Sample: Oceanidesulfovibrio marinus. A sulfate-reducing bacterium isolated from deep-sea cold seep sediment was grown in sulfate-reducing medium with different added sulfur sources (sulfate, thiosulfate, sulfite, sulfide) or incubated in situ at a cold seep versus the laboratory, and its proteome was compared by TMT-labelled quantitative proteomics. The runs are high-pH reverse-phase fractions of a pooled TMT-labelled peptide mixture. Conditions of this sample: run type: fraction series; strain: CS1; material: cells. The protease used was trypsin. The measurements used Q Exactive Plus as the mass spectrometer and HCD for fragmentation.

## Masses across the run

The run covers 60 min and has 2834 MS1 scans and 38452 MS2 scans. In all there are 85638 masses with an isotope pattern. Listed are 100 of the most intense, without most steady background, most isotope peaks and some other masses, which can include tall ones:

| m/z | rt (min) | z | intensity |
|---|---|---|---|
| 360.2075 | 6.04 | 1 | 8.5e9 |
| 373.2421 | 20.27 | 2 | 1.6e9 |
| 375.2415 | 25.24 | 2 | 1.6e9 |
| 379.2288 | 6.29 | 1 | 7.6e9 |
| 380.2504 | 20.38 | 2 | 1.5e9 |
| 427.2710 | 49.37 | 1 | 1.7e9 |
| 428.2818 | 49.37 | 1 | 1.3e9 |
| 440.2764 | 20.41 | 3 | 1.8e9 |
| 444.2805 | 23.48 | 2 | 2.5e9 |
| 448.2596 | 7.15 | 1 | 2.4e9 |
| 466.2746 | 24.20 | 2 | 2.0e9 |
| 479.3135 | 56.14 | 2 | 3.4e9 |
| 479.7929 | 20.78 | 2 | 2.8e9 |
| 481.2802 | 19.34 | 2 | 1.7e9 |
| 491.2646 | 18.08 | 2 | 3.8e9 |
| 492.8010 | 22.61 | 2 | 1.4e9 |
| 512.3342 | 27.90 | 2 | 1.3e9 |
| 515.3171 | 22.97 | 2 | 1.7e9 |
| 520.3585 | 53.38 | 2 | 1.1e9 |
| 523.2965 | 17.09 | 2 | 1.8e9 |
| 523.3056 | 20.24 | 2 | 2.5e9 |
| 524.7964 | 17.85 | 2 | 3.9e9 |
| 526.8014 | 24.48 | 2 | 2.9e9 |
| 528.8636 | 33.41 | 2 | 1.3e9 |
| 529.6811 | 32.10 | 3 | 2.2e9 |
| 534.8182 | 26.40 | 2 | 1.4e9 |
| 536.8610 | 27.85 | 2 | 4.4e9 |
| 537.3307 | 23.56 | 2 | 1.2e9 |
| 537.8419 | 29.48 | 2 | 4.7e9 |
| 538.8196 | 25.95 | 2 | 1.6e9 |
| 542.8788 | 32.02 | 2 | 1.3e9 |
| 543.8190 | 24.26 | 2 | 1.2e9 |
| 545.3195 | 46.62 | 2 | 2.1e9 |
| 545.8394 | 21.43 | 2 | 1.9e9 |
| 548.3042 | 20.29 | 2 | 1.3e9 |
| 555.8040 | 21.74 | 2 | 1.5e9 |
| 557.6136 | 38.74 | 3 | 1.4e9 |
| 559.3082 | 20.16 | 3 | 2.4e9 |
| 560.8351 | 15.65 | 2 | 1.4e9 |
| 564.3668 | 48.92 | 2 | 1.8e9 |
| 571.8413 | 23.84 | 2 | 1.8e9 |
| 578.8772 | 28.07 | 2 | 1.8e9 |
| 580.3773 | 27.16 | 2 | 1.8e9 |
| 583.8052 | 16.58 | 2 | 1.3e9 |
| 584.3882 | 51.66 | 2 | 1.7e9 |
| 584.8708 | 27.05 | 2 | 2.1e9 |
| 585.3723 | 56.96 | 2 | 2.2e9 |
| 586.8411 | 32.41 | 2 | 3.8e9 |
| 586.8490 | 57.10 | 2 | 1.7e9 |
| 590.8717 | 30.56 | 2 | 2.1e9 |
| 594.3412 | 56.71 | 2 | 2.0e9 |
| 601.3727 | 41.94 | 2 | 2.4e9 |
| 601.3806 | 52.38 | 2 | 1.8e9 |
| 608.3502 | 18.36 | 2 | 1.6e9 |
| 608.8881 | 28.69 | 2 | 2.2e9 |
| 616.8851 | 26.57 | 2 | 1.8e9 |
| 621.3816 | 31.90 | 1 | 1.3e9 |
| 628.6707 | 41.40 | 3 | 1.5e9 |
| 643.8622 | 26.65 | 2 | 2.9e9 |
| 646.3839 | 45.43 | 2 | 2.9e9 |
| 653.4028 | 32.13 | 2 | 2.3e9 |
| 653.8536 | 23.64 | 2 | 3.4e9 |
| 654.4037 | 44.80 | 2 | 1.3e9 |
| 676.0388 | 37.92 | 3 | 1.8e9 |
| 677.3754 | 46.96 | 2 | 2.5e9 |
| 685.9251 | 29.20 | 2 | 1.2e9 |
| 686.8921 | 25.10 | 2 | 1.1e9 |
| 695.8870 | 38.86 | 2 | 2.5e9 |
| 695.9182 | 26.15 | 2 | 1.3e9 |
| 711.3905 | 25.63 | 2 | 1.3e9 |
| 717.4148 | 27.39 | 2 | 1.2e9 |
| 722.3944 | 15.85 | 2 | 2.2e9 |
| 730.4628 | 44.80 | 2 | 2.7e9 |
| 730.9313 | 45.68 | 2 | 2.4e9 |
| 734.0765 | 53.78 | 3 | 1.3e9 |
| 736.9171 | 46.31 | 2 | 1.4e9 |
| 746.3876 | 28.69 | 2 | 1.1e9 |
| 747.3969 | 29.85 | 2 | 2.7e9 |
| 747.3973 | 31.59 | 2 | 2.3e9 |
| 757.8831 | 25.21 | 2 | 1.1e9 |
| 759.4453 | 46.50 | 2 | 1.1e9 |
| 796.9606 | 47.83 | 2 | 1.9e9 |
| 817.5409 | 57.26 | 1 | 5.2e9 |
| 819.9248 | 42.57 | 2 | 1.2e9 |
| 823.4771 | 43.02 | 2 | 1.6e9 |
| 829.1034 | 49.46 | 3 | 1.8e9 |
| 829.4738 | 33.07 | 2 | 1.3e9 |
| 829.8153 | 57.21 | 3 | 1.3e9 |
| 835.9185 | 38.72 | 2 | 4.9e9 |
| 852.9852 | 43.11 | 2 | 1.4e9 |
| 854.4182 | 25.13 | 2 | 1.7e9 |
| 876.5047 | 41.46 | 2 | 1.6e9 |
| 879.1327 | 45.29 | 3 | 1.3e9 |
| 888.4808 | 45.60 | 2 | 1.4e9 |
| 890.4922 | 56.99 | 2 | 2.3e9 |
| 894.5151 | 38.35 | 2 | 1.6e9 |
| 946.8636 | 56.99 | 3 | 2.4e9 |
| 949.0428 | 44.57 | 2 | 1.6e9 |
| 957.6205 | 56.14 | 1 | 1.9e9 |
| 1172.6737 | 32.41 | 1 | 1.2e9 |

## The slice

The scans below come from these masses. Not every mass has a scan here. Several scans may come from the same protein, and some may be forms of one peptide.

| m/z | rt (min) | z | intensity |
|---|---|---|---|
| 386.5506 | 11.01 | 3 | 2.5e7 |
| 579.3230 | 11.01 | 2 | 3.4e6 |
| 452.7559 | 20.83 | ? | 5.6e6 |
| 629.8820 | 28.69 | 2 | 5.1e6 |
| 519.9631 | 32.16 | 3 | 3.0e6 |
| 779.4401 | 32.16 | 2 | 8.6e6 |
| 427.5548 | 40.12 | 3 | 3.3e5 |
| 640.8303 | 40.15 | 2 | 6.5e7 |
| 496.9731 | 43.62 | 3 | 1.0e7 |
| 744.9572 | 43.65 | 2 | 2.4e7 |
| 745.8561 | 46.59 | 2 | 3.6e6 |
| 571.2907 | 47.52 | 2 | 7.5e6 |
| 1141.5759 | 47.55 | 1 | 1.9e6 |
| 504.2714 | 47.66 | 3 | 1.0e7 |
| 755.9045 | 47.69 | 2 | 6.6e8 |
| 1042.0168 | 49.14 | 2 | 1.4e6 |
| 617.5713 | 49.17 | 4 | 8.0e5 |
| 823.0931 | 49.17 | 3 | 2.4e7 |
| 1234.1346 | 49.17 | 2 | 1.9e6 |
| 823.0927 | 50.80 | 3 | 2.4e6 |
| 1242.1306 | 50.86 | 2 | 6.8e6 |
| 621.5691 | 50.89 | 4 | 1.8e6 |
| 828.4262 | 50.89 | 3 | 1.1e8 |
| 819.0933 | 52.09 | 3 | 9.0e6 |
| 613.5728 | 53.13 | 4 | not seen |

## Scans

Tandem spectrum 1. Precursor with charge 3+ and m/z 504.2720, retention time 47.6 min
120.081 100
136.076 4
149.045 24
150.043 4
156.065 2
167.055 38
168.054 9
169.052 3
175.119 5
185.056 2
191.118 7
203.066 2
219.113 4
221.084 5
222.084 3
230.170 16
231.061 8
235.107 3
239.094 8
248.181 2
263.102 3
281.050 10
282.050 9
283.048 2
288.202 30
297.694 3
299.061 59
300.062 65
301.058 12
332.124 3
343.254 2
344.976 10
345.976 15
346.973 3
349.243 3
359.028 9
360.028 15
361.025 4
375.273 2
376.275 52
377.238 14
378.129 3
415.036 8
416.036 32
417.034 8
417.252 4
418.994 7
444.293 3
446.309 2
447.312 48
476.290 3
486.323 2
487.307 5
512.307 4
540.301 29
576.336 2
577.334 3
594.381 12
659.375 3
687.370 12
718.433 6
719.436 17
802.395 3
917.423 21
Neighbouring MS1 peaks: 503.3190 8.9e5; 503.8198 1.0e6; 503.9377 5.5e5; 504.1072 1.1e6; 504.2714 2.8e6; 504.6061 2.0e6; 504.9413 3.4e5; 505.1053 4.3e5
Fragment ions: 120.081 = F immonium | 376.275 = y1 | 447.312 = y2 | 540.301 = b2 | 917.423 = b5 | 230.170 = whole tag | 377.238 = b1 | 687.370 = b3 | 594.381 = y3 | 136.076 = Y immonium | 512.307 = a2 | 802.395 = b4 | 659.375 = a3 | 349.243 = a1 | 297.694 = y3^2 | 378.129 = FN(+0.98)D internal
Leading candidate: (+229.16)-FYFN(+0.98)DFAK(+229.16) - 0.99

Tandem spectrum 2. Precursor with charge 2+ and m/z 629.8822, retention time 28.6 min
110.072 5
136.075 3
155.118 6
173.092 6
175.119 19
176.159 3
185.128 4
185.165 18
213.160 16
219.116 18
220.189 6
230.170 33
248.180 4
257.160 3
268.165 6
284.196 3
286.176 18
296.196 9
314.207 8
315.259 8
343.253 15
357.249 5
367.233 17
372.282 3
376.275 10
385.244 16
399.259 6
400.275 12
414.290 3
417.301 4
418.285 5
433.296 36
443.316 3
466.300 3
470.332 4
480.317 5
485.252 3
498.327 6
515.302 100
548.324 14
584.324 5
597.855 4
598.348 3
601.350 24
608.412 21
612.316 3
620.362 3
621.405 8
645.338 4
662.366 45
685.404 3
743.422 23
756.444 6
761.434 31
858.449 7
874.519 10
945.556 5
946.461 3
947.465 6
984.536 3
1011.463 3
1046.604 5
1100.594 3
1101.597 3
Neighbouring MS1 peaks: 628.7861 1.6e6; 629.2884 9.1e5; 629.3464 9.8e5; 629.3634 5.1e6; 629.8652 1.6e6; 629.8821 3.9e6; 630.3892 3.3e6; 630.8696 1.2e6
Fragment ions: 662.366 = y4 | 433.296 = y2 | 230.170 = whole tag | 761.434 = y5 | 743.422 = y5-18 | 286.176 = LTA internal | 185.165 = a2 | 367.233 = b4-18 | 213.160 = b2 | 385.244 = b4 | 548.324 = y3 | 874.519 = y6 | 376.275 = y1 | 296.196 = b3-18 | 314.207 = b3 | 173.092 = TA internal | 498.327 = b5 | 268.165 = LTA-18 internal | 399.259 = LTAL internal | 945.556 = y7 | 480.317 = b5-18 | 1046.604 = y8 | 357.249 = a4 | 470.332 = a5 | 645.338 = y4-17 | 185.128 = AL internal | 284.196 = ALV internal
Leading candidate: VLTALVNDGK(+229.16) - 0.99

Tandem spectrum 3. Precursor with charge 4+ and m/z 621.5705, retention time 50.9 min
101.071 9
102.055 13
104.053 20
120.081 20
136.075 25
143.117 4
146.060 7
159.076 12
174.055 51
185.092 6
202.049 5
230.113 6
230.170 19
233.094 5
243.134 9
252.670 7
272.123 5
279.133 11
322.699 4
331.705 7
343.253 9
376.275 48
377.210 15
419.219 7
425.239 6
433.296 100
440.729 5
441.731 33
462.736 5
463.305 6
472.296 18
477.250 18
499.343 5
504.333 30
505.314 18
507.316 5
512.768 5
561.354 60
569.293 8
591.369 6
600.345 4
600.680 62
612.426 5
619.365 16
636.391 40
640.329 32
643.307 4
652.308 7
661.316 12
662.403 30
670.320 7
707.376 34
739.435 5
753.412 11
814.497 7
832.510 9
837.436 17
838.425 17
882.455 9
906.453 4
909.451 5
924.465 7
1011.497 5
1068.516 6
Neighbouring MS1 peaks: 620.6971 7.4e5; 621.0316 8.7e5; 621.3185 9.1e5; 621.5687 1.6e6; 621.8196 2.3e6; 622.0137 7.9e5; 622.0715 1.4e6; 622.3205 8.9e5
Fragment ions: 433.296 = y2 | 561.354 = y4 | 376.275 = y1 | 504.333 = y3 | 662.403 = y5 | 136.075 = Y immonium | 104.053 = M immonium | 120.081 = F immonium | 230.170 = whole tag | 472.296 = b2 | 837.436 = b4 | 619.365 = b3 | 102.055 = E immonium | 159.076 = TG internal | 343.253 = b1 | 832.510 = y7 | 924.465 = b5 | 331.705 = y5^2 | 814.497 = y7-18 | 252.670 = y3^2 | 591.369 = a3 | 230.113 = TGA internal | 1068.516 = b7 | 1011.497 = b6 | 233.094 = TM internal | 906.453 = b5-18 | 322.699 = y5-18^2
Leading candidate: (+229.16)-LEFW(+31.99)SSGSTTMYGLTGAGK(+229.16) - 0.90

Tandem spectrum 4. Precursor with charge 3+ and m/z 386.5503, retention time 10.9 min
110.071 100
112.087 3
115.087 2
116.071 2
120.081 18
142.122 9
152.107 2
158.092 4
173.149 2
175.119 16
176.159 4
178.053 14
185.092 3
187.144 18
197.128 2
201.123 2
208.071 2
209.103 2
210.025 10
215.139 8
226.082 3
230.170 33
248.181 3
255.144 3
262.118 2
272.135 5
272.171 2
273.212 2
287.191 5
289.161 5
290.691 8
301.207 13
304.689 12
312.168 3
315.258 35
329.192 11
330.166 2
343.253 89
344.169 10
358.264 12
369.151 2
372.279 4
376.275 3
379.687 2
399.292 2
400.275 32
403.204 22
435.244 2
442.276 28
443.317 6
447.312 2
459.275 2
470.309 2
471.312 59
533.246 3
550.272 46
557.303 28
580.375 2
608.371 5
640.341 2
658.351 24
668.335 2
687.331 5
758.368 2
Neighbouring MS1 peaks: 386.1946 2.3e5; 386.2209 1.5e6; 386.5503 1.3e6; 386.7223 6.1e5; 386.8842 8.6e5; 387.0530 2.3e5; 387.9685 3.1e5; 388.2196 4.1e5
Fragment ions: 110.071 = H immonium | 471.312 = b3 | 550.272 = y4 | 230.170 = whole tag | 400.275 = b2 | 403.204 = y3 | 120.081 = F immonium | 175.119 = y1 | 301.207 = b1 | 304.689 = b4^2 | 344.169 = y5^2 | 443.317 = a3 | 687.331 = y5 | 289.161 = y2 | 272.135 = y2-17 | 608.371 = b4 | 372.279 = a2 | 158.092 = y1-17 | 533.246 = y4-17 | 112.087 = R-17 immonium | 262.118 = FN internal | 758.368 = y6 | 273.212 = a1 | 580.375 = a4 | 435.244 = b6^2 | 209.103 = AH internal | 379.687 = y6^2
Leading candidate: (+229.16)-AVAHFNNR - 0.99

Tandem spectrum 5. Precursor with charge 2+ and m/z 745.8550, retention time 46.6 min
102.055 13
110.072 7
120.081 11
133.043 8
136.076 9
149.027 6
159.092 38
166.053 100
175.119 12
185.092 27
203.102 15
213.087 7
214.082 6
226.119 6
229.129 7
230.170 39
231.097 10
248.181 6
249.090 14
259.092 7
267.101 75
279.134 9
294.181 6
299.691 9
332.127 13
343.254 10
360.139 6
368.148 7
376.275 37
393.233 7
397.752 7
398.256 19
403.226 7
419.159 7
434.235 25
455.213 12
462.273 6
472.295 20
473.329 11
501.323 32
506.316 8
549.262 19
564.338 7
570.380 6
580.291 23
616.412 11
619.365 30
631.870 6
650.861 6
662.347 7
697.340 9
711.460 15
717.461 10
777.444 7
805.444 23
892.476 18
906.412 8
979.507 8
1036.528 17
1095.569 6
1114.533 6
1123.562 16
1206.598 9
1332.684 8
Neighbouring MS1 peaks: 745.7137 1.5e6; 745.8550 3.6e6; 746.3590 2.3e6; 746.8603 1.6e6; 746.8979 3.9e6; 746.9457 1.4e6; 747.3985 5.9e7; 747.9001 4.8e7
Relative to scan 3, this peptide measures about 992.56 Da lighter. Recurring here: scan 3's b1, b2 and b3.
Fragment ions: 166.053 = y1 | 267.101 = y2 | 230.170 = whole tag | 159.092 = W immonium | 619.365 = b3 | 805.444 = b4 | 472.295 = b2 | 892.476 = b5 | 1036.528 = b7 | 1123.562 = b8 | 203.102 = y2-64 | 249.090 = y2-18 | 102.055 = E immonium | 120.081 = F immonium | 343.254 = b1 | 1206.598 = b9-18 | 979.507 = b6 | 777.444 = a4 | 368.148 = y3 | 1095.569 = a8
Leading candidate: (+229.16)-LEFWSSGSTTM(+15.99) - 0.99

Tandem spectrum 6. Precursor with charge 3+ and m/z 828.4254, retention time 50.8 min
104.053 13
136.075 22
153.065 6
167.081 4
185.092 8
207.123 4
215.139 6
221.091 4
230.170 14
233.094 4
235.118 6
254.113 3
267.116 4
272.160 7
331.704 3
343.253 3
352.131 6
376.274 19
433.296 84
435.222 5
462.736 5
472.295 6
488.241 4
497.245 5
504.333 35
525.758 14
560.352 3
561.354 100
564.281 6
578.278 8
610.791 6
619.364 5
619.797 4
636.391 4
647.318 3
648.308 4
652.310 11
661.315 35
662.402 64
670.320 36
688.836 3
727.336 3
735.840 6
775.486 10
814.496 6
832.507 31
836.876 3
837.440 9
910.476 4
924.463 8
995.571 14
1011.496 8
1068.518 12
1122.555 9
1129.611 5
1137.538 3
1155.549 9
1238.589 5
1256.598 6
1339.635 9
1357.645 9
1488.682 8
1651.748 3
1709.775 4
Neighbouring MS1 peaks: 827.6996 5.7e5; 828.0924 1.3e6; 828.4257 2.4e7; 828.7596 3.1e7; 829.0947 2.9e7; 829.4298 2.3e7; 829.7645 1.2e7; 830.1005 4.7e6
Same neutral mass as scan 3, in a different charge state and at about the same time. Shared peaks include scan 3's b7, y1, y2, y3, y4, y5, y5^2 and y7.
Fragment ions: 561.354 = y4 | 433.296 = y2 | 662.402 = y5 | 504.333 = y3 | 832.507 = y7 | 136.075 = Y immonium | 376.274 = y1 | 230.170 = whole tag | 995.571 = y8 | 104.053 = M immonium | 1068.518 = b7 | 775.486 = y6 | 1155.549 = b8 | 1339.635 = b10-18 | 837.440 = b4 | 1357.645 = b10 | 1011.496 = b6 | 924.463 = b5 | 1488.682 = b11 | 272.160 = GLT internal | 352.131 = MYG internal | 215.139 = LT internal | 1256.598 = b9 | 814.496 = y7-18 | 472.295 = b2 | 1238.589 = b9-18 | 435.222 = YGLT internal | 619.364 = b3 | 221.091 = YG internal | 233.094 = TM internal | 1651.748 = b12 | 343.253 = b1 | 331.704 = y5^2 | 1137.538 = b8-18
Leading candidate: (+229.16)-LEFW(+31.99)SSGSTTMYGLTGAGK(+229.16) - 0.90

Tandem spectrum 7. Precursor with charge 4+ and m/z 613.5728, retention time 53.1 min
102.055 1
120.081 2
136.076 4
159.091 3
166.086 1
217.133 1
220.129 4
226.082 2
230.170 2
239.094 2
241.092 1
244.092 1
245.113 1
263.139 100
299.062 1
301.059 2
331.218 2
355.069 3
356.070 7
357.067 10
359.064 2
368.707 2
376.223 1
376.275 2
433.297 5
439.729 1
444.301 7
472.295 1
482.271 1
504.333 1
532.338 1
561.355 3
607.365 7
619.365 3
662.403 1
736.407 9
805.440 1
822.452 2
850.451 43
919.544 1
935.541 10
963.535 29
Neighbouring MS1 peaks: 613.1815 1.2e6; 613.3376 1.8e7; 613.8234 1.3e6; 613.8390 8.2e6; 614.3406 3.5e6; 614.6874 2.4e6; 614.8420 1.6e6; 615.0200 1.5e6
Relative to scan 3, this peptide measures about 31.99 Da lighter. Recurring here: that scan's b2, b3, y1, y2, y3, y4 and y5. Shifted by that mass: that scan's b4 to 805.440.
Fragment ions: 444.301 = a2 | 433.297 = y2 | 136.076 = Y immonium | 561.355 = y4 | 619.365 = b3 | 159.091 = W immonium | 230.170 = whole tag | 376.275 = y1 | 120.081 = F immonium | 805.440 = b4 | 504.333 = y3 | 102.055 = E immonium | 662.403 = y5 | 472.295 = b2
Leading candidate: (+229.16)-LEFWSSGSTTMYGLTGAGK(+229.16) - 0.90

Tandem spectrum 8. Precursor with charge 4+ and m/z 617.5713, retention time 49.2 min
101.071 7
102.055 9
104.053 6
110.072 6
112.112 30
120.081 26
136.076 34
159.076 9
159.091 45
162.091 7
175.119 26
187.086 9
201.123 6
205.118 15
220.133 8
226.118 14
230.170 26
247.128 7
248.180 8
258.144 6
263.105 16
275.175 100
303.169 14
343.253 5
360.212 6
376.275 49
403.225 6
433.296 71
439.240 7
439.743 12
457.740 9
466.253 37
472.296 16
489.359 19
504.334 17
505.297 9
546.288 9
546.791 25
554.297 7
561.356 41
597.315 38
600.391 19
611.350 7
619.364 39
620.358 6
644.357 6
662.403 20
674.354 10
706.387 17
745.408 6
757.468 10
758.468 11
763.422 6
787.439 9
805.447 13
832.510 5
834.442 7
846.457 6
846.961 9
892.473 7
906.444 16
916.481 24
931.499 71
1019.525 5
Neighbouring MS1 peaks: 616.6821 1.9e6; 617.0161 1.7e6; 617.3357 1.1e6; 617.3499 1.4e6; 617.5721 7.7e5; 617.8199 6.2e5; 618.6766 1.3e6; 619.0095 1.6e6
Relative to scan 7, the neutral mass is about 15.99 Da heavier. Shared peaks include that scan's b2, b3, b4, y1, y2, y3, y4 and y5.
Fragment ions: 433.296 = y2 | 376.275 = y1 | 159.091 = W immonium | 561.356 = y4 | 619.364 = b3 | 136.076 = Y immonium | 230.170 = whole tag | 120.081 = F immonium | 662.403 = y5 | 504.334 = y3 | 472.296 = b2 | 805.447 = b4 | 757.468 = y6-18 | 102.055 = E immonium | 787.439 = b4-18 | 892.473 = b5 | 104.053 = M immonium | 832.510 = y7 | 343.253 = b1
Leading candidate: (+229.16)-LEFWSSGSTTM(+15.99)YGLTGAGK(+229.16) - 0.99

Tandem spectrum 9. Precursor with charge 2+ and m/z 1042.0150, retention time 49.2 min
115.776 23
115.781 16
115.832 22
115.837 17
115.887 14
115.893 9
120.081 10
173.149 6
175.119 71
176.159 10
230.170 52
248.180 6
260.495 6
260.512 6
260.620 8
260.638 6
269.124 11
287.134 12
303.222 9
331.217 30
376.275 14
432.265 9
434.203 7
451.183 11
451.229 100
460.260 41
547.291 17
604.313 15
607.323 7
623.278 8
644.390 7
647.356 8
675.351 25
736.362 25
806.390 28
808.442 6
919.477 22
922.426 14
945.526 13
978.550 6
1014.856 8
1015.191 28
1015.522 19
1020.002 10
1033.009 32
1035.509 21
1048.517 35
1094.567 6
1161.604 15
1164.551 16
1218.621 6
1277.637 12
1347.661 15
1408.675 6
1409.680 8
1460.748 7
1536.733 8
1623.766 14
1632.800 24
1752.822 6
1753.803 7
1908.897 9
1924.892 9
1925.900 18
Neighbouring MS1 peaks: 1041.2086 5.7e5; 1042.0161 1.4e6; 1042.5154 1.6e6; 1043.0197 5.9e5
Fragment ions: 451.229 = y3 | 175.119 = y1 | 230.170 = whole tag | 460.260 = b2 | 1048.517 = b8 | 1033.009 = prec-18^2 | 331.217 = b1 | 806.390 = b6 | 675.351 = b5 | 736.362 = y6 | 1632.800 = b14 | 919.477 = b7 | 1035.509 = y9 | 547.291 = b3 | 1164.551 = y10 | 1161.604 = b9 | 1347.661 = b11 | 604.313 = b4 | 922.426 = y8 | 1623.766 = y15 | 1277.637 = y11 | 287.134 = y2-17 | 120.081 = F immonium | 1908.897 = b16 | 432.265 = a2 | 303.222 = a1 | 623.278 = y5 | 1409.680 = y12 iso1 | 647.356 = a5 | 1536.733 = y14 | 1460.748 = b12 | 434.203 = y3-17 | 1408.675 = y12 | 1752.822 = y16 | 1218.621 = b10
Leading candidate: (+229.16)-TESGAMIELGELGDFER - 0.99

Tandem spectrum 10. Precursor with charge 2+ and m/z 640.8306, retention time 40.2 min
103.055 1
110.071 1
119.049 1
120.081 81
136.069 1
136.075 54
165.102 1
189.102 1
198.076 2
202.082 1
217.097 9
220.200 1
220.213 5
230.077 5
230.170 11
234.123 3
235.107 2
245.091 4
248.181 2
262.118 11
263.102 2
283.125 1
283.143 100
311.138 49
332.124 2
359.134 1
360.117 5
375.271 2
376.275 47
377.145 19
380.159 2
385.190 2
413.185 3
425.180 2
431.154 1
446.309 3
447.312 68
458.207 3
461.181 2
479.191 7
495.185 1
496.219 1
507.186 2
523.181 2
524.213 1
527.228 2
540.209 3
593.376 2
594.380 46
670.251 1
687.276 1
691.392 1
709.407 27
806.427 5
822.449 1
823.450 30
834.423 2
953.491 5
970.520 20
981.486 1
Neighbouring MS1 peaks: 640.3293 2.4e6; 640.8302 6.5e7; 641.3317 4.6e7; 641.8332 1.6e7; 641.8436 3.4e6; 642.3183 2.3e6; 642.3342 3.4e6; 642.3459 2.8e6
Against scan 1, the neutral mass is about 230.15 Da lighter. The peaks in common include that scan's y1, y2 and y3. Moved by the same mass: scan 1's b5 to 687.276.
Fragment ions: 283.143 = a2 | 120.081 = F immonium | 447.312 = y2 | 136.075 = Y immonium | 311.138 = b2 | 376.275 = y1 | 594.380 = y3 | 823.450 = y5 | 709.407 = y4 | 970.520 = y6 | 377.145 = FND internal | 262.118 = FN internal | 230.170 = whole tag | 230.077 = ND internal | 953.491 = y6-17 | 806.427 = y5-17 | 234.123 = FN-28 internal | 458.207 = b3 | 540.209 = YFND internal | 263.102 = DF internal | 425.180 = YFN internal | 235.107 = DF-28 internal | 687.276 = b5 | 524.213 = FNDF internal | 670.251 = b5-17 | 691.392 = y4-18 | 202.082 = ND-28 internal
Leading candidate: FYFNDFAK(+229.16) - 0.99

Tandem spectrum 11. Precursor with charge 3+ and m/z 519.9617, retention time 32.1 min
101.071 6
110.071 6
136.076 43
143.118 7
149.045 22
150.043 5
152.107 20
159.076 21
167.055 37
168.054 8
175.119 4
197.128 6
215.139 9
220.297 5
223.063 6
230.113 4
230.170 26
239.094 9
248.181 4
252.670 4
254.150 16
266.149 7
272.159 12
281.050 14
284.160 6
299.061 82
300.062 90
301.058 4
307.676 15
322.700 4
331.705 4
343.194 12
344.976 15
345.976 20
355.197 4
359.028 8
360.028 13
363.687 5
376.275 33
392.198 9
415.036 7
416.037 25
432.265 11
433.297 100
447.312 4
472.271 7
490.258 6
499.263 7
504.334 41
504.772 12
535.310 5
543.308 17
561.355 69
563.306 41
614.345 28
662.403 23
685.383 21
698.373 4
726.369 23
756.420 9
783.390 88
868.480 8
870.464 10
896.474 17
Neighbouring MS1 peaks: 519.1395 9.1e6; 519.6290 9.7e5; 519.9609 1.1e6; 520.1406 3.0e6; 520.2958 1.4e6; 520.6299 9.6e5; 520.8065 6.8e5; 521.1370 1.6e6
Compared with scan 7, this peptide measures about 893.40 Da lighter. Recurring here: scan 7's y1, y2, y3, y4 and y5.
Fragment ions: 433.297 = y2 | 783.390 = b5 | 561.355 = y4 | 136.076 = Y immonium | 563.306 = b3 | 504.334 = y3 | 376.275 = y1 | 230.170 = whole tag | 662.403 = y5 | 726.369 = b4 | 159.076 = TG internal | 896.474 = b6 | 254.150 = GLT-18 internal | 343.194 = LTGA internal | 272.159 = GLT internal | 432.265 = b2 | 215.139 = LT internal | 868.480 = a6 | 197.128 = LT-18 internal | 535.310 = a3 | 698.373 = a4 | 230.113 = TGA internal | 331.705 = y5^2 | 322.700 = y5-18^2 | 252.670 = y3^2
Leading candidate: (+229.16)-TTMYGLTGAGK(+229.16) - 0.99

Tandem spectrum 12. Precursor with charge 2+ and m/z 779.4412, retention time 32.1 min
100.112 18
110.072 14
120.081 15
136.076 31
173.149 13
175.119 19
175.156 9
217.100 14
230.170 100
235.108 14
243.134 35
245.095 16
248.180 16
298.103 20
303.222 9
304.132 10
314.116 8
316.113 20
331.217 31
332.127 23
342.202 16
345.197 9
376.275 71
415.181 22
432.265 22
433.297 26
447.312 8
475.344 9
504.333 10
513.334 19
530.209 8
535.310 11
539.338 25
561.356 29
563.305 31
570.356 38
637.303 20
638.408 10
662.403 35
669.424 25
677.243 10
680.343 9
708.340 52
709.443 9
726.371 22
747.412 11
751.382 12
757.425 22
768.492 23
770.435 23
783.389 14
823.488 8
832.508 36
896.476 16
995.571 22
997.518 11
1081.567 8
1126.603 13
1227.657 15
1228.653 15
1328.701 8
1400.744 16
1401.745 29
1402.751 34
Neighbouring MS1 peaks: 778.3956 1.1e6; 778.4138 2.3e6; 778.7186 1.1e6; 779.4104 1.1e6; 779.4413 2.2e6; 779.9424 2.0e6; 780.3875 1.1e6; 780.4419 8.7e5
Same neutral mass as scan 11, at another charge and at about the same time. Shared peaks include that scan's b4, b5, b6, y1, y2, y3, y4 and y5.
Fragment ions: 230.170 = whole tag | 376.275 = y1 | 832.508 = y7 | 662.403 = y5 | 331.217 = b1 | 136.076 = Y immonium | 563.305 = b3 | 561.356 = y4 | 433.297 = y2 | 770.435 = prec-18^2 | 726.371 = b4 | 432.265 = b2 | 995.571 = y8 | 896.476 = b6 | 1228.653 = y10 iso1 | 1227.657 = y10 | 783.389 = b5 | 1126.603 = y9 | 997.518 = b7 | 535.310 = a3 | 504.333 = y3 | 303.222 = a1
Leading candidate: (+229.16)-TTMYGLTGAGK(+229.16) - 0.99

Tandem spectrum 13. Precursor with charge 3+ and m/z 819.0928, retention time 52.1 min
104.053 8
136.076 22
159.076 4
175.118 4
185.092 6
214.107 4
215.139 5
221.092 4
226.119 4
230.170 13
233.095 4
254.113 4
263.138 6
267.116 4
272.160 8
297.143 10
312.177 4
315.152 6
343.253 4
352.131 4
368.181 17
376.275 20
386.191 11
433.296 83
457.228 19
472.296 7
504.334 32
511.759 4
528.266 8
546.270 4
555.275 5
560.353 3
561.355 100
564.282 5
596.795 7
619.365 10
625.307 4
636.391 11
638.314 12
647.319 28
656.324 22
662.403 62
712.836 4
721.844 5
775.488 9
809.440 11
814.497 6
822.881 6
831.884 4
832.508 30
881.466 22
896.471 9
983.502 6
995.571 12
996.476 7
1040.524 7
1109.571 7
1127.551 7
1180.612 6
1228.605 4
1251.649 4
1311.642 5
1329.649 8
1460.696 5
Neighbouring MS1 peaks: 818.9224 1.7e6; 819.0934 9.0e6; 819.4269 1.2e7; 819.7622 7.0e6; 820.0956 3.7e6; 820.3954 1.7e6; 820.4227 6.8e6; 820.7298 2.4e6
Compared with scan 7, this peptide measures about 3.99 Da heavier. Recurring here: scan 7's b2, b3, y1, y2, y3, y4 and y5. Shifted by that mass: scan 7's b4 to 809.440.
Fragment ions: 561.355 = y4 | 433.296 = y2 | 662.403 = y5 | 504.334 = y3 | 832.508 = y7 | 136.076 = Y immonium | 376.275 = y1 | 230.170 = whole tag | 995.571 = y8 | 809.440 = b4 | 619.365 = b3 | 896.471 = b5 | 775.488 = y6 | 1329.649 = b10 | 104.053 = M immonium | 272.160 = GLT internal | 472.296 = b2 | 1127.551 = b8 | 1040.524 = b7 | 814.497 = y7-18 | 983.502 = b6 | 1311.642 = b10-18 | 1460.696 = b11 | 215.139 = LT internal | 343.253 = b1 | 352.131 = MYG internal | 221.092 = YG internal | 1228.605 = b9 | 159.076 = TG internal | 233.095 = TM internal
Leading candidate: (+229.16)-LEFW(+3.99)SSGSTTMYGLTGAGK(+229.16) - 0.90

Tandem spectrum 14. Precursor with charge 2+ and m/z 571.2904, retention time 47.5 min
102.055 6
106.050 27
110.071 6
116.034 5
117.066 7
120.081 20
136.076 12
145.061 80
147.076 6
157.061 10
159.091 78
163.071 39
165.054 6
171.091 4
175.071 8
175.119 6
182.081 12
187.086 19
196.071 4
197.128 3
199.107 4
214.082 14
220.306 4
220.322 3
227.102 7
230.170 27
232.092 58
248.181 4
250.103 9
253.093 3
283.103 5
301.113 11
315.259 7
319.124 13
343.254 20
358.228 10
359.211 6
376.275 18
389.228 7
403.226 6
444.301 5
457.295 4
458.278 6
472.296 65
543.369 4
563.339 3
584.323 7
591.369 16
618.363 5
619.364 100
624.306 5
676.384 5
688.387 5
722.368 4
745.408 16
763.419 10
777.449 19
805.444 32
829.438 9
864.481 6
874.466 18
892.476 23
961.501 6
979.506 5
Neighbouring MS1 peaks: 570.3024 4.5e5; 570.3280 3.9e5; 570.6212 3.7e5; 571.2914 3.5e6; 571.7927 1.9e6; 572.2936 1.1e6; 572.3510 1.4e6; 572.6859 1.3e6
Compared with scan 7, this peptide measures about 1309.70 Da lighter. Shared peaks include scan 7's b2, b3 and b4.
Fragment ions: 619.364 = b3 | 145.061 = y2-18 | 159.091 = W immonium | 472.296 = b2 | 232.092 = y3-18 | 163.071 = y2 | 805.444 = b4 | 230.170 = whole tag | 106.050 = y1 | 892.476 = b5 | 343.254 = b1 | 120.081 = F immonium | 777.449 = a4 | 874.466 = b5-18 | 591.369 = a3 | 319.124 = y4-18 | 157.061 = SS-18 internal | 250.103 = y3 | 175.071 = SS internal | 315.259 = a1 | 102.055 = E immonium | 961.501 = b6-18 | 147.076 = SS-28 internal | 864.481 = a5 | 444.301 = a2 | 979.506 = b6
Leading candidate: (+229.16)-LEFWSSGS - 0.99

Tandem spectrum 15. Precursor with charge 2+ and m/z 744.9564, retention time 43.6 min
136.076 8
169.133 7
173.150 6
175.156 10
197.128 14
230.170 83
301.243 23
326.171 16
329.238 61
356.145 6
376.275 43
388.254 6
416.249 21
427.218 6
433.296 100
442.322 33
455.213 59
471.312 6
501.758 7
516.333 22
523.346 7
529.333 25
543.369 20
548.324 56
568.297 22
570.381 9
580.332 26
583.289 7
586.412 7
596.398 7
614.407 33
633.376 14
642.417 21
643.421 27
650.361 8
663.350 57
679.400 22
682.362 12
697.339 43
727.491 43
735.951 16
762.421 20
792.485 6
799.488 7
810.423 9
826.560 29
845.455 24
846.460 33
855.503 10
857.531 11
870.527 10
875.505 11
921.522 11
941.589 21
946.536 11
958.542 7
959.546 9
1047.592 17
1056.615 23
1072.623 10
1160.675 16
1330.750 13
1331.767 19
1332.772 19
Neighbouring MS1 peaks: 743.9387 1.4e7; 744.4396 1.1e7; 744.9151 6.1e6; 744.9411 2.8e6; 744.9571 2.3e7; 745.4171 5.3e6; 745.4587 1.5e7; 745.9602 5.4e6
Against scan 2, the neutral mass is about 230.15 Da heavier. Recurring here: that scan's y1, y2 and y3.
Fragment ions: 433.296 = y2 | 230.170 = whole tag | 329.238 = b1 | 663.350 = y4 | 548.324 = y3 | 727.491 = b5 | 376.275 = y1 | 442.322 = b2 | 614.407 = b4 | 826.560 = b6 | 301.243 = a1 | 1056.615 = b8 | 941.589 = b7 | 762.421 = y5 | 543.369 = b3 | 1047.592 = y8 | 1160.675 = y9 | 735.951 = prec-18^2 | 946.536 = y7 | 875.505 = y6 | 586.412 = a4 | 596.398 = b4-18
Leading candidate: (+229.16)-VLTALVN(+0.98)DGK(+229.16) - 0.99

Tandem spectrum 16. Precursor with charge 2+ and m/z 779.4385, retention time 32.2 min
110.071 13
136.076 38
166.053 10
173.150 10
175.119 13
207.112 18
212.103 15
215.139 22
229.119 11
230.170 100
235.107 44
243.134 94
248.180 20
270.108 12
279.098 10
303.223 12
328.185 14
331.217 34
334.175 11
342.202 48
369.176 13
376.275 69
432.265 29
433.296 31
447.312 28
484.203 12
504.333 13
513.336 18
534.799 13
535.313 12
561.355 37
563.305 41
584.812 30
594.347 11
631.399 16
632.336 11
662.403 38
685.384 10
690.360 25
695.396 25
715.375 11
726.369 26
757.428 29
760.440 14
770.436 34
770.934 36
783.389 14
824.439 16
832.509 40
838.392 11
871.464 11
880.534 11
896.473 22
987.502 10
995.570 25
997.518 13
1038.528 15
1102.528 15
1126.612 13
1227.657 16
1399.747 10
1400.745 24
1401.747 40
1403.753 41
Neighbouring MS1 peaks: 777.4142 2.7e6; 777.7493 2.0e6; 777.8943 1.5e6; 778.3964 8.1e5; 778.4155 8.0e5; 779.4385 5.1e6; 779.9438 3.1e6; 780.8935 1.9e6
Same neutral mass as scan 11, in a different charge state and at about the same time. The peaks in common include that scan's b4, b5, b6, y1, y2, y3, y4 and y5.
Fragment ions: 230.170 = whole tag | 376.275 = y1 | 563.305 = b3 | 832.509 = y7 | 136.076 = Y immonium | 662.403 = y5 | 561.355 = y4 | 770.934 = prec-18^2 iso1 | 770.436 = prec-18^2 | 331.217 = b1 | 433.296 = y2 | 432.265 = b2 | 726.369 = b4 | 995.570 = y8 | 896.473 = b6 | 1227.657 = y10 | 783.389 = b5 | 997.518 = b7 | 504.333 = y3 | 1126.612 = y9 | 535.313 = a3 | 303.223 = a1 | 334.175 = YGL internal
Leading candidate: (+229.16)-TTMYGLTGAGK(+229.16) - 0.99

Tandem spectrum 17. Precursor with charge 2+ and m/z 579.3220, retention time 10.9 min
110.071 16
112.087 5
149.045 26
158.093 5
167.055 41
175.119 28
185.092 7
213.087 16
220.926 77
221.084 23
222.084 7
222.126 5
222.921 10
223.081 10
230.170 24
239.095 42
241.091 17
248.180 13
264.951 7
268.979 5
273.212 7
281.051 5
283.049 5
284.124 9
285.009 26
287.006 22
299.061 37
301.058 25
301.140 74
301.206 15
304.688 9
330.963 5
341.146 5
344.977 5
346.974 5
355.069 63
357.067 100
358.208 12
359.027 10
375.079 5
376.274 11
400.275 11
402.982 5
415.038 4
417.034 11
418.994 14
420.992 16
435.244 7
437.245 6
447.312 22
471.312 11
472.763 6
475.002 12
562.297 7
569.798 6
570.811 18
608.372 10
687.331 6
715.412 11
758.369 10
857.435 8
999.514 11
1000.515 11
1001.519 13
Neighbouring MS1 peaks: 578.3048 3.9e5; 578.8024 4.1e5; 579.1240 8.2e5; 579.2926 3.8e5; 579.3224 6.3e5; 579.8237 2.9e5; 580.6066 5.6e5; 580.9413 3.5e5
Same neutral mass as scan 4, at another charge and at about the same time. The peaks in common include scan 4's b2, b3, b4, b4^2, b6^2, y1, y5 and y6.
Fragment ions: 175.119 = y1 | 230.170 = whole tag | 570.811 = prec-17^2 | 110.071 = H immonium | 301.206 = b1 | 400.275 = b2 | 471.312 = b3 | 608.372 = b4 | 758.369 = y6 | 304.688 = b4^2 | 857.435 = y7 | 273.212 = a1 | 435.244 = b6^2 | 687.331 = y5 | 112.087 = R-17 immonium | 158.093 = y1-17
Leading candidate: (+229.16)-AVAHFNNR - 0.90

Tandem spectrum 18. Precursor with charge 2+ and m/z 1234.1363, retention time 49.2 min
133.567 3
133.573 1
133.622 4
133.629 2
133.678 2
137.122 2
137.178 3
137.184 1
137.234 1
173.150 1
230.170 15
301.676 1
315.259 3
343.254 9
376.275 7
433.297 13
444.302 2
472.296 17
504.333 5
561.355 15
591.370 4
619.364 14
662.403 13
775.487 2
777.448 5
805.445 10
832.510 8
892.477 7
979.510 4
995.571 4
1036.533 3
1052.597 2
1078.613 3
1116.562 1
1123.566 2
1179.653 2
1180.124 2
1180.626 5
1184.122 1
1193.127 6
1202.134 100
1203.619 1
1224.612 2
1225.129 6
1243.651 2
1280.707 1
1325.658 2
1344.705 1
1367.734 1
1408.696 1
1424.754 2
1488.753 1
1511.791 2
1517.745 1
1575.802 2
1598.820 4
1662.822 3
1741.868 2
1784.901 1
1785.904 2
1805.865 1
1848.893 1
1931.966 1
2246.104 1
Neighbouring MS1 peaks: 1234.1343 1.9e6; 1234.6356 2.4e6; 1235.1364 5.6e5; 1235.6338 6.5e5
Same neutral mass as scan 8, at another charge and at about the same time. The peaks in common include that scan's b4, b5, y1, y2, y3, y4, y5 and y7.
Fragment ions: 1202.134 = prec-64^2 | 472.296 = b2 | 561.355 = y4 | 230.170 = whole tag | 619.364 = b3 | 433.297 = y2 | 662.403 = y5 | 805.445 = b4 | 343.254 = b1 | 832.510 = y7 | 376.275 = y1 | 892.477 = b5 | 1225.129 = prec-18^2 | 504.333 = y3 | 777.448 = a4 | 995.571 = y8 | 979.510 = b6 | 591.370 = a3 | 1598.820 = y15-64 | 315.259 = a1 | 1078.613 = y9-64 | 1662.822 = y15 | 1036.533 = b7 | 1224.612 = b9 | 775.487 = y6 | 1123.566 = b8 | 1179.653 = y10-64 | 1511.791 = y14-64 | 1424.754 = y13-64 | 1741.868 = b14-64 | 444.302 = a2 | 1325.658 = b10 | 1575.802 = y14 | 1785.904 = y16-64 iso1 | 1243.651 = y10 | 1408.696 = b11-64 | 1280.707 = y11-64 | 1784.901 = y16-64 | 1367.734 = y12-64 | 1805.865 = b14 | 1488.753 = y13 | 1848.893 = y16 | 1344.705 = y11 | 1931.966 = y17-64
Leading candidate: (+229.16)-LEFWSSGSTTM(+15.99)YGLTGAGK(+229.16) - 0.99

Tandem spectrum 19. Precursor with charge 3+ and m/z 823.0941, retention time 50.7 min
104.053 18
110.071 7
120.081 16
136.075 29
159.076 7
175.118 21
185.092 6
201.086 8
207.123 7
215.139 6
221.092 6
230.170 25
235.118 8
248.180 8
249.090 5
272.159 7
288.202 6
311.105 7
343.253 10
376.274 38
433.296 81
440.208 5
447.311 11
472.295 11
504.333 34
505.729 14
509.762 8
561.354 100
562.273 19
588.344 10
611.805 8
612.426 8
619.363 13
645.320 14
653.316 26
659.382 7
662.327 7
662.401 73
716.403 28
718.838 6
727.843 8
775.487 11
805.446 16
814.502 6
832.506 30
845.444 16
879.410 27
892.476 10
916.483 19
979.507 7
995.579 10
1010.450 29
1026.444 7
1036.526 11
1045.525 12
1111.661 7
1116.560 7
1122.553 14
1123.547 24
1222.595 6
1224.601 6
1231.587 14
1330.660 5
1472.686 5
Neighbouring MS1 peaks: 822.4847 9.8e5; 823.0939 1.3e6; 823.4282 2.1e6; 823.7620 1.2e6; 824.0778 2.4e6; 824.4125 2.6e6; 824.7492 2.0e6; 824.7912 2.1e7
Same neutral mass as scan 18, at another charge, but 2 min later. Recurring here: that scan's b9, y1, y2, y3, y4, y5, y6 and y7.
Fragment ions: 561.354 = y4 | 433.296 = y2 | 662.401 = y5 | 376.274 = y1 | 504.333 = y3 | 832.506 = y7 | 136.075 = Y immonium | 230.170 = whole tag | 104.053 = M immonium | 805.446 = b4 | 120.081 = F immonium | 619.363 = b3 | 1036.526 = b7 | 775.487 = y6 | 472.295 = b2 | 892.476 = b5 | 343.253 = b1 | 272.159 = GLT internal | 979.507 = b6 | 311.105 = M(+15.99)Y internal | 159.076 = TG internal | 1224.601 = b9 | 215.139 = LT internal | 221.092 = YG internal | 814.502 = y7-18 | 1472.686 = b11 | 249.090 = TM(+15.99) internal
Leading candidate: (+229.16)-LEFWSSGSTTM(+15.99)YGLTGAGK(+229.16) - 0.99

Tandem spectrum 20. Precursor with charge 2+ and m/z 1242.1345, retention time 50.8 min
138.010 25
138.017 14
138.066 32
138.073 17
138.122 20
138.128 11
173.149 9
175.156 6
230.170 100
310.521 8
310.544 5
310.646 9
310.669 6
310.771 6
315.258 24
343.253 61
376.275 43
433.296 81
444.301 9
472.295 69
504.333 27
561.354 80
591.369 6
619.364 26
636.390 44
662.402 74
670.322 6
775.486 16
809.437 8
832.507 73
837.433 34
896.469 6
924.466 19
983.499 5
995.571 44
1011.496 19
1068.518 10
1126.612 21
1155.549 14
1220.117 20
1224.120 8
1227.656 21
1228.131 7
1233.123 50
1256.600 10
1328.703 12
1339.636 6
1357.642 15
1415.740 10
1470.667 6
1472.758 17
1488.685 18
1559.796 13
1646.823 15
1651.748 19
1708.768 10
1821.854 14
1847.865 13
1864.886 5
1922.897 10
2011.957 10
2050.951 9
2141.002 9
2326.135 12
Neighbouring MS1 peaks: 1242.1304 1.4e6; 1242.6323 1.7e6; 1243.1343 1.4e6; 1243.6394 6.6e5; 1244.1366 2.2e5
The same neutral mass as scan 6, at another charge and at about the same time. Recurring here: that scan's y1, y2, y3, y4, y5, y6, y7 and y8.
Fragment ions: 230.170 = whole tag | 433.296 = y2 | 561.354 = y4 | 662.402 = y5 | 832.507 = y7 | 472.295 = b2 | 343.253 = b1 | 1233.123 = prec-18^2 | 995.571 = y8 | 376.275 = y1 | 837.433 = b4 | 504.333 = y3 | 619.364 = b3 | 315.258 = a1 | 1126.612 = y9 | 1227.656 = y10 | 924.466 = b5 | 1651.748 = b12 | 1011.496 = b6 | 1488.685 = b11 | 1472.758 = y13 | 775.486 = y6 | 1357.642 = b10 | 1646.823 = y15 | 1155.549 = b8 | 1821.854 = b14 | 1559.796 = y14 | 1847.865 = y16-17 | 1328.703 = y11 | 1922.897 = b15 | 1415.740 = y12 | 2011.957 = y17 | 1708.768 = b13 | 1256.600 = b9 | 1068.518 = b7 | 2050.951 = b17 | 444.301 = a2 | 2141.002 = y18 | 809.437 = a4 | 591.369 = a3 | 896.469 = a5 | 1339.636 = b10-18 | 1470.667 = b11-18 | 983.499 = a6 | 1864.886 = y16
Leading candidate: (+229.16)-LEFW(+31.99)SSGSTTMYGLTGAGK(+229.16) - 0.90

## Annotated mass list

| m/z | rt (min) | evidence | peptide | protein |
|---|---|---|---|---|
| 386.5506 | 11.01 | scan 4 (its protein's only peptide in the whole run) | (+229.16)-AVAHFNNR | DUF309 domain-containing protein (A0A6P1ZM24) (rests on one peptide) |
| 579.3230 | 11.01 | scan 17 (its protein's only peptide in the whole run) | (+229.16)-AVAHFNNR | DUF309 domain-containing protein (A0A6P1ZM24) (rests on one peptide) |
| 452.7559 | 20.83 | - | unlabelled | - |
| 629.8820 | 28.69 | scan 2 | VLTALVNDGK(+229.16) | Dissimilatory sulfite reductase-asociated protein DsvD (A0A6P1ZJF5) |
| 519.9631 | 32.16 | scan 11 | (+229.16)-TTMYGLTGAGK(+229.16) | Dissimilatory sulfite reductase-asociated protein DsvD (A0A6P1ZJF5) |
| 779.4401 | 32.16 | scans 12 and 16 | (+229.16)-TTMYGLTGAGK(+229.16) | Dissimilatory sulfite reductase-asociated protein DsvD (A0A6P1ZJF5) |
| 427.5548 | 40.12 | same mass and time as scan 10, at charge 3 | FYFNDFAK(+229.16) | Dissimilatory sulfite reductase-asociated protein DsvD (A0A6P1ZJF5) |
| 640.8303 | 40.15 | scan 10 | FYFNDFAK(+229.16) | Dissimilatory sulfite reductase-asociated protein DsvD (A0A6P1ZJF5) |
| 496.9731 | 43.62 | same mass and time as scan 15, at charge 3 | (+229.16)-VLTALVN(+0.98)DGK(+229.16) | Dissimilatory sulfite reductase-asociated protein DsvD (A0A6P1ZJF5) |
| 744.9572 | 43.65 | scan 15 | (+229.16)-VLTALVN(+0.98)DGK(+229.16) | Dissimilatory sulfite reductase-asociated protein DsvD (A0A6P1ZJF5) |
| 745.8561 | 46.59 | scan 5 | (+229.16)-LEFWSSGSTTM(+15.99) | Dissimilatory sulfite reductase-asociated protein DsvD (A0A6P1ZJF5) |
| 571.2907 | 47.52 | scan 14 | (+229.16)-LEFWSSGS | Dissimilatory sulfite reductase-asociated protein DsvD (A0A6P1ZJF5) |
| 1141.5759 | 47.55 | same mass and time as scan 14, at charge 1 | (+229.16)-LEFWSSGS | Dissimilatory sulfite reductase-asociated protein DsvD (A0A6P1ZJF5) |
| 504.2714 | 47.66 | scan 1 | (+229.16)-FYFN(+0.98)DFAK(+229.16) | Dissimilatory sulfite reductase-asociated protein DsvD (A0A6P1ZJF5) |
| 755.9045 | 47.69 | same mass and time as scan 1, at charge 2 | (+229.16)-FYFN(+0.98)DFAK(+229.16) | Dissimilatory sulfite reductase-asociated protein DsvD (A0A6P1ZJF5) |
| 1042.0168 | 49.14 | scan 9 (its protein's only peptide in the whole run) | (+229.16)-TESGAMIELGELGDFER | Efflux RND transporter permease subunit (A0ABX6NHL8) (rests on one peptide) |
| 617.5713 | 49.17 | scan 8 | (+229.16)-LEFWSSGSTTM(+15.99)YGLTGAGK(+229.16) | Dissimilatory sulfite reductase-asociated protein DsvD (A0A6P1ZJF5) |
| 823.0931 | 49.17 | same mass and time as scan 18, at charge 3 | (+229.16)-LEFWSSGSTTM(+15.99)YGLTGAGK(+229.16) | Dissimilatory sulfite reductase-asociated protein DsvD (A0A6P1ZJF5) |
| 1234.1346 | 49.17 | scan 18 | (+229.16)-LEFWSSGSTTM(+15.99)YGLTGAGK(+229.16) | Dissimilatory sulfite reductase-asociated protein DsvD (A0A6P1ZJF5) |
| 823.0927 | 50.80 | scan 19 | (+229.16)-LEFWSSGSTTM(+15.99)YGLTGAGK(+229.16) | Dissimilatory sulfite reductase-asociated protein DsvD (A0A6P1ZJF5) |
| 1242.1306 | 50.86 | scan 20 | (+229.16)-LEFW(+31.99)SSGSTTMYGLTGAGK(+229.16) | Dissimilatory sulfite reductase-asociated protein DsvD (A0A6P1ZJF5) |
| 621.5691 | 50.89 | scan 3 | (+229.16)-LEFW(+31.99)SSGSTTMYGLTGAGK(+229.16) | Dissimilatory sulfite reductase-asociated protein DsvD (A0A6P1ZJF5) |
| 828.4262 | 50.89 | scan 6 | (+229.16)-LEFW(+31.99)SSGSTTMYGLTGAGK(+229.16) | Dissimilatory sulfite reductase-asociated protein DsvD (A0A6P1ZJF5) |
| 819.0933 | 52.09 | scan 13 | (+229.16)-LEFW(+3.99)SSGSTTMYGLTGAGK(+229.16) | Dissimilatory sulfite reductase-asociated protein DsvD (A0A6P1ZJF5) |
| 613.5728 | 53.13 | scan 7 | (+229.16)-LEFWSSGSTTMYGLTGAGK(+229.16) | Dissimilatory sulfite reductase-asociated protein DsvD (A0A6P1ZJF5) |

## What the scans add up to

- Scans 1, 2, 3, 5, 6, 7, 8, 10, 11, 12, 13, 14, 15, 16, 18, 19 and 20: 6 peptides of Dissimilatory sulfite reductase-asociated protein DsvD (DQK91_03405, A0A6P1ZJF5). These scans cover residues 21-28 and 41-69 of its 73 residues.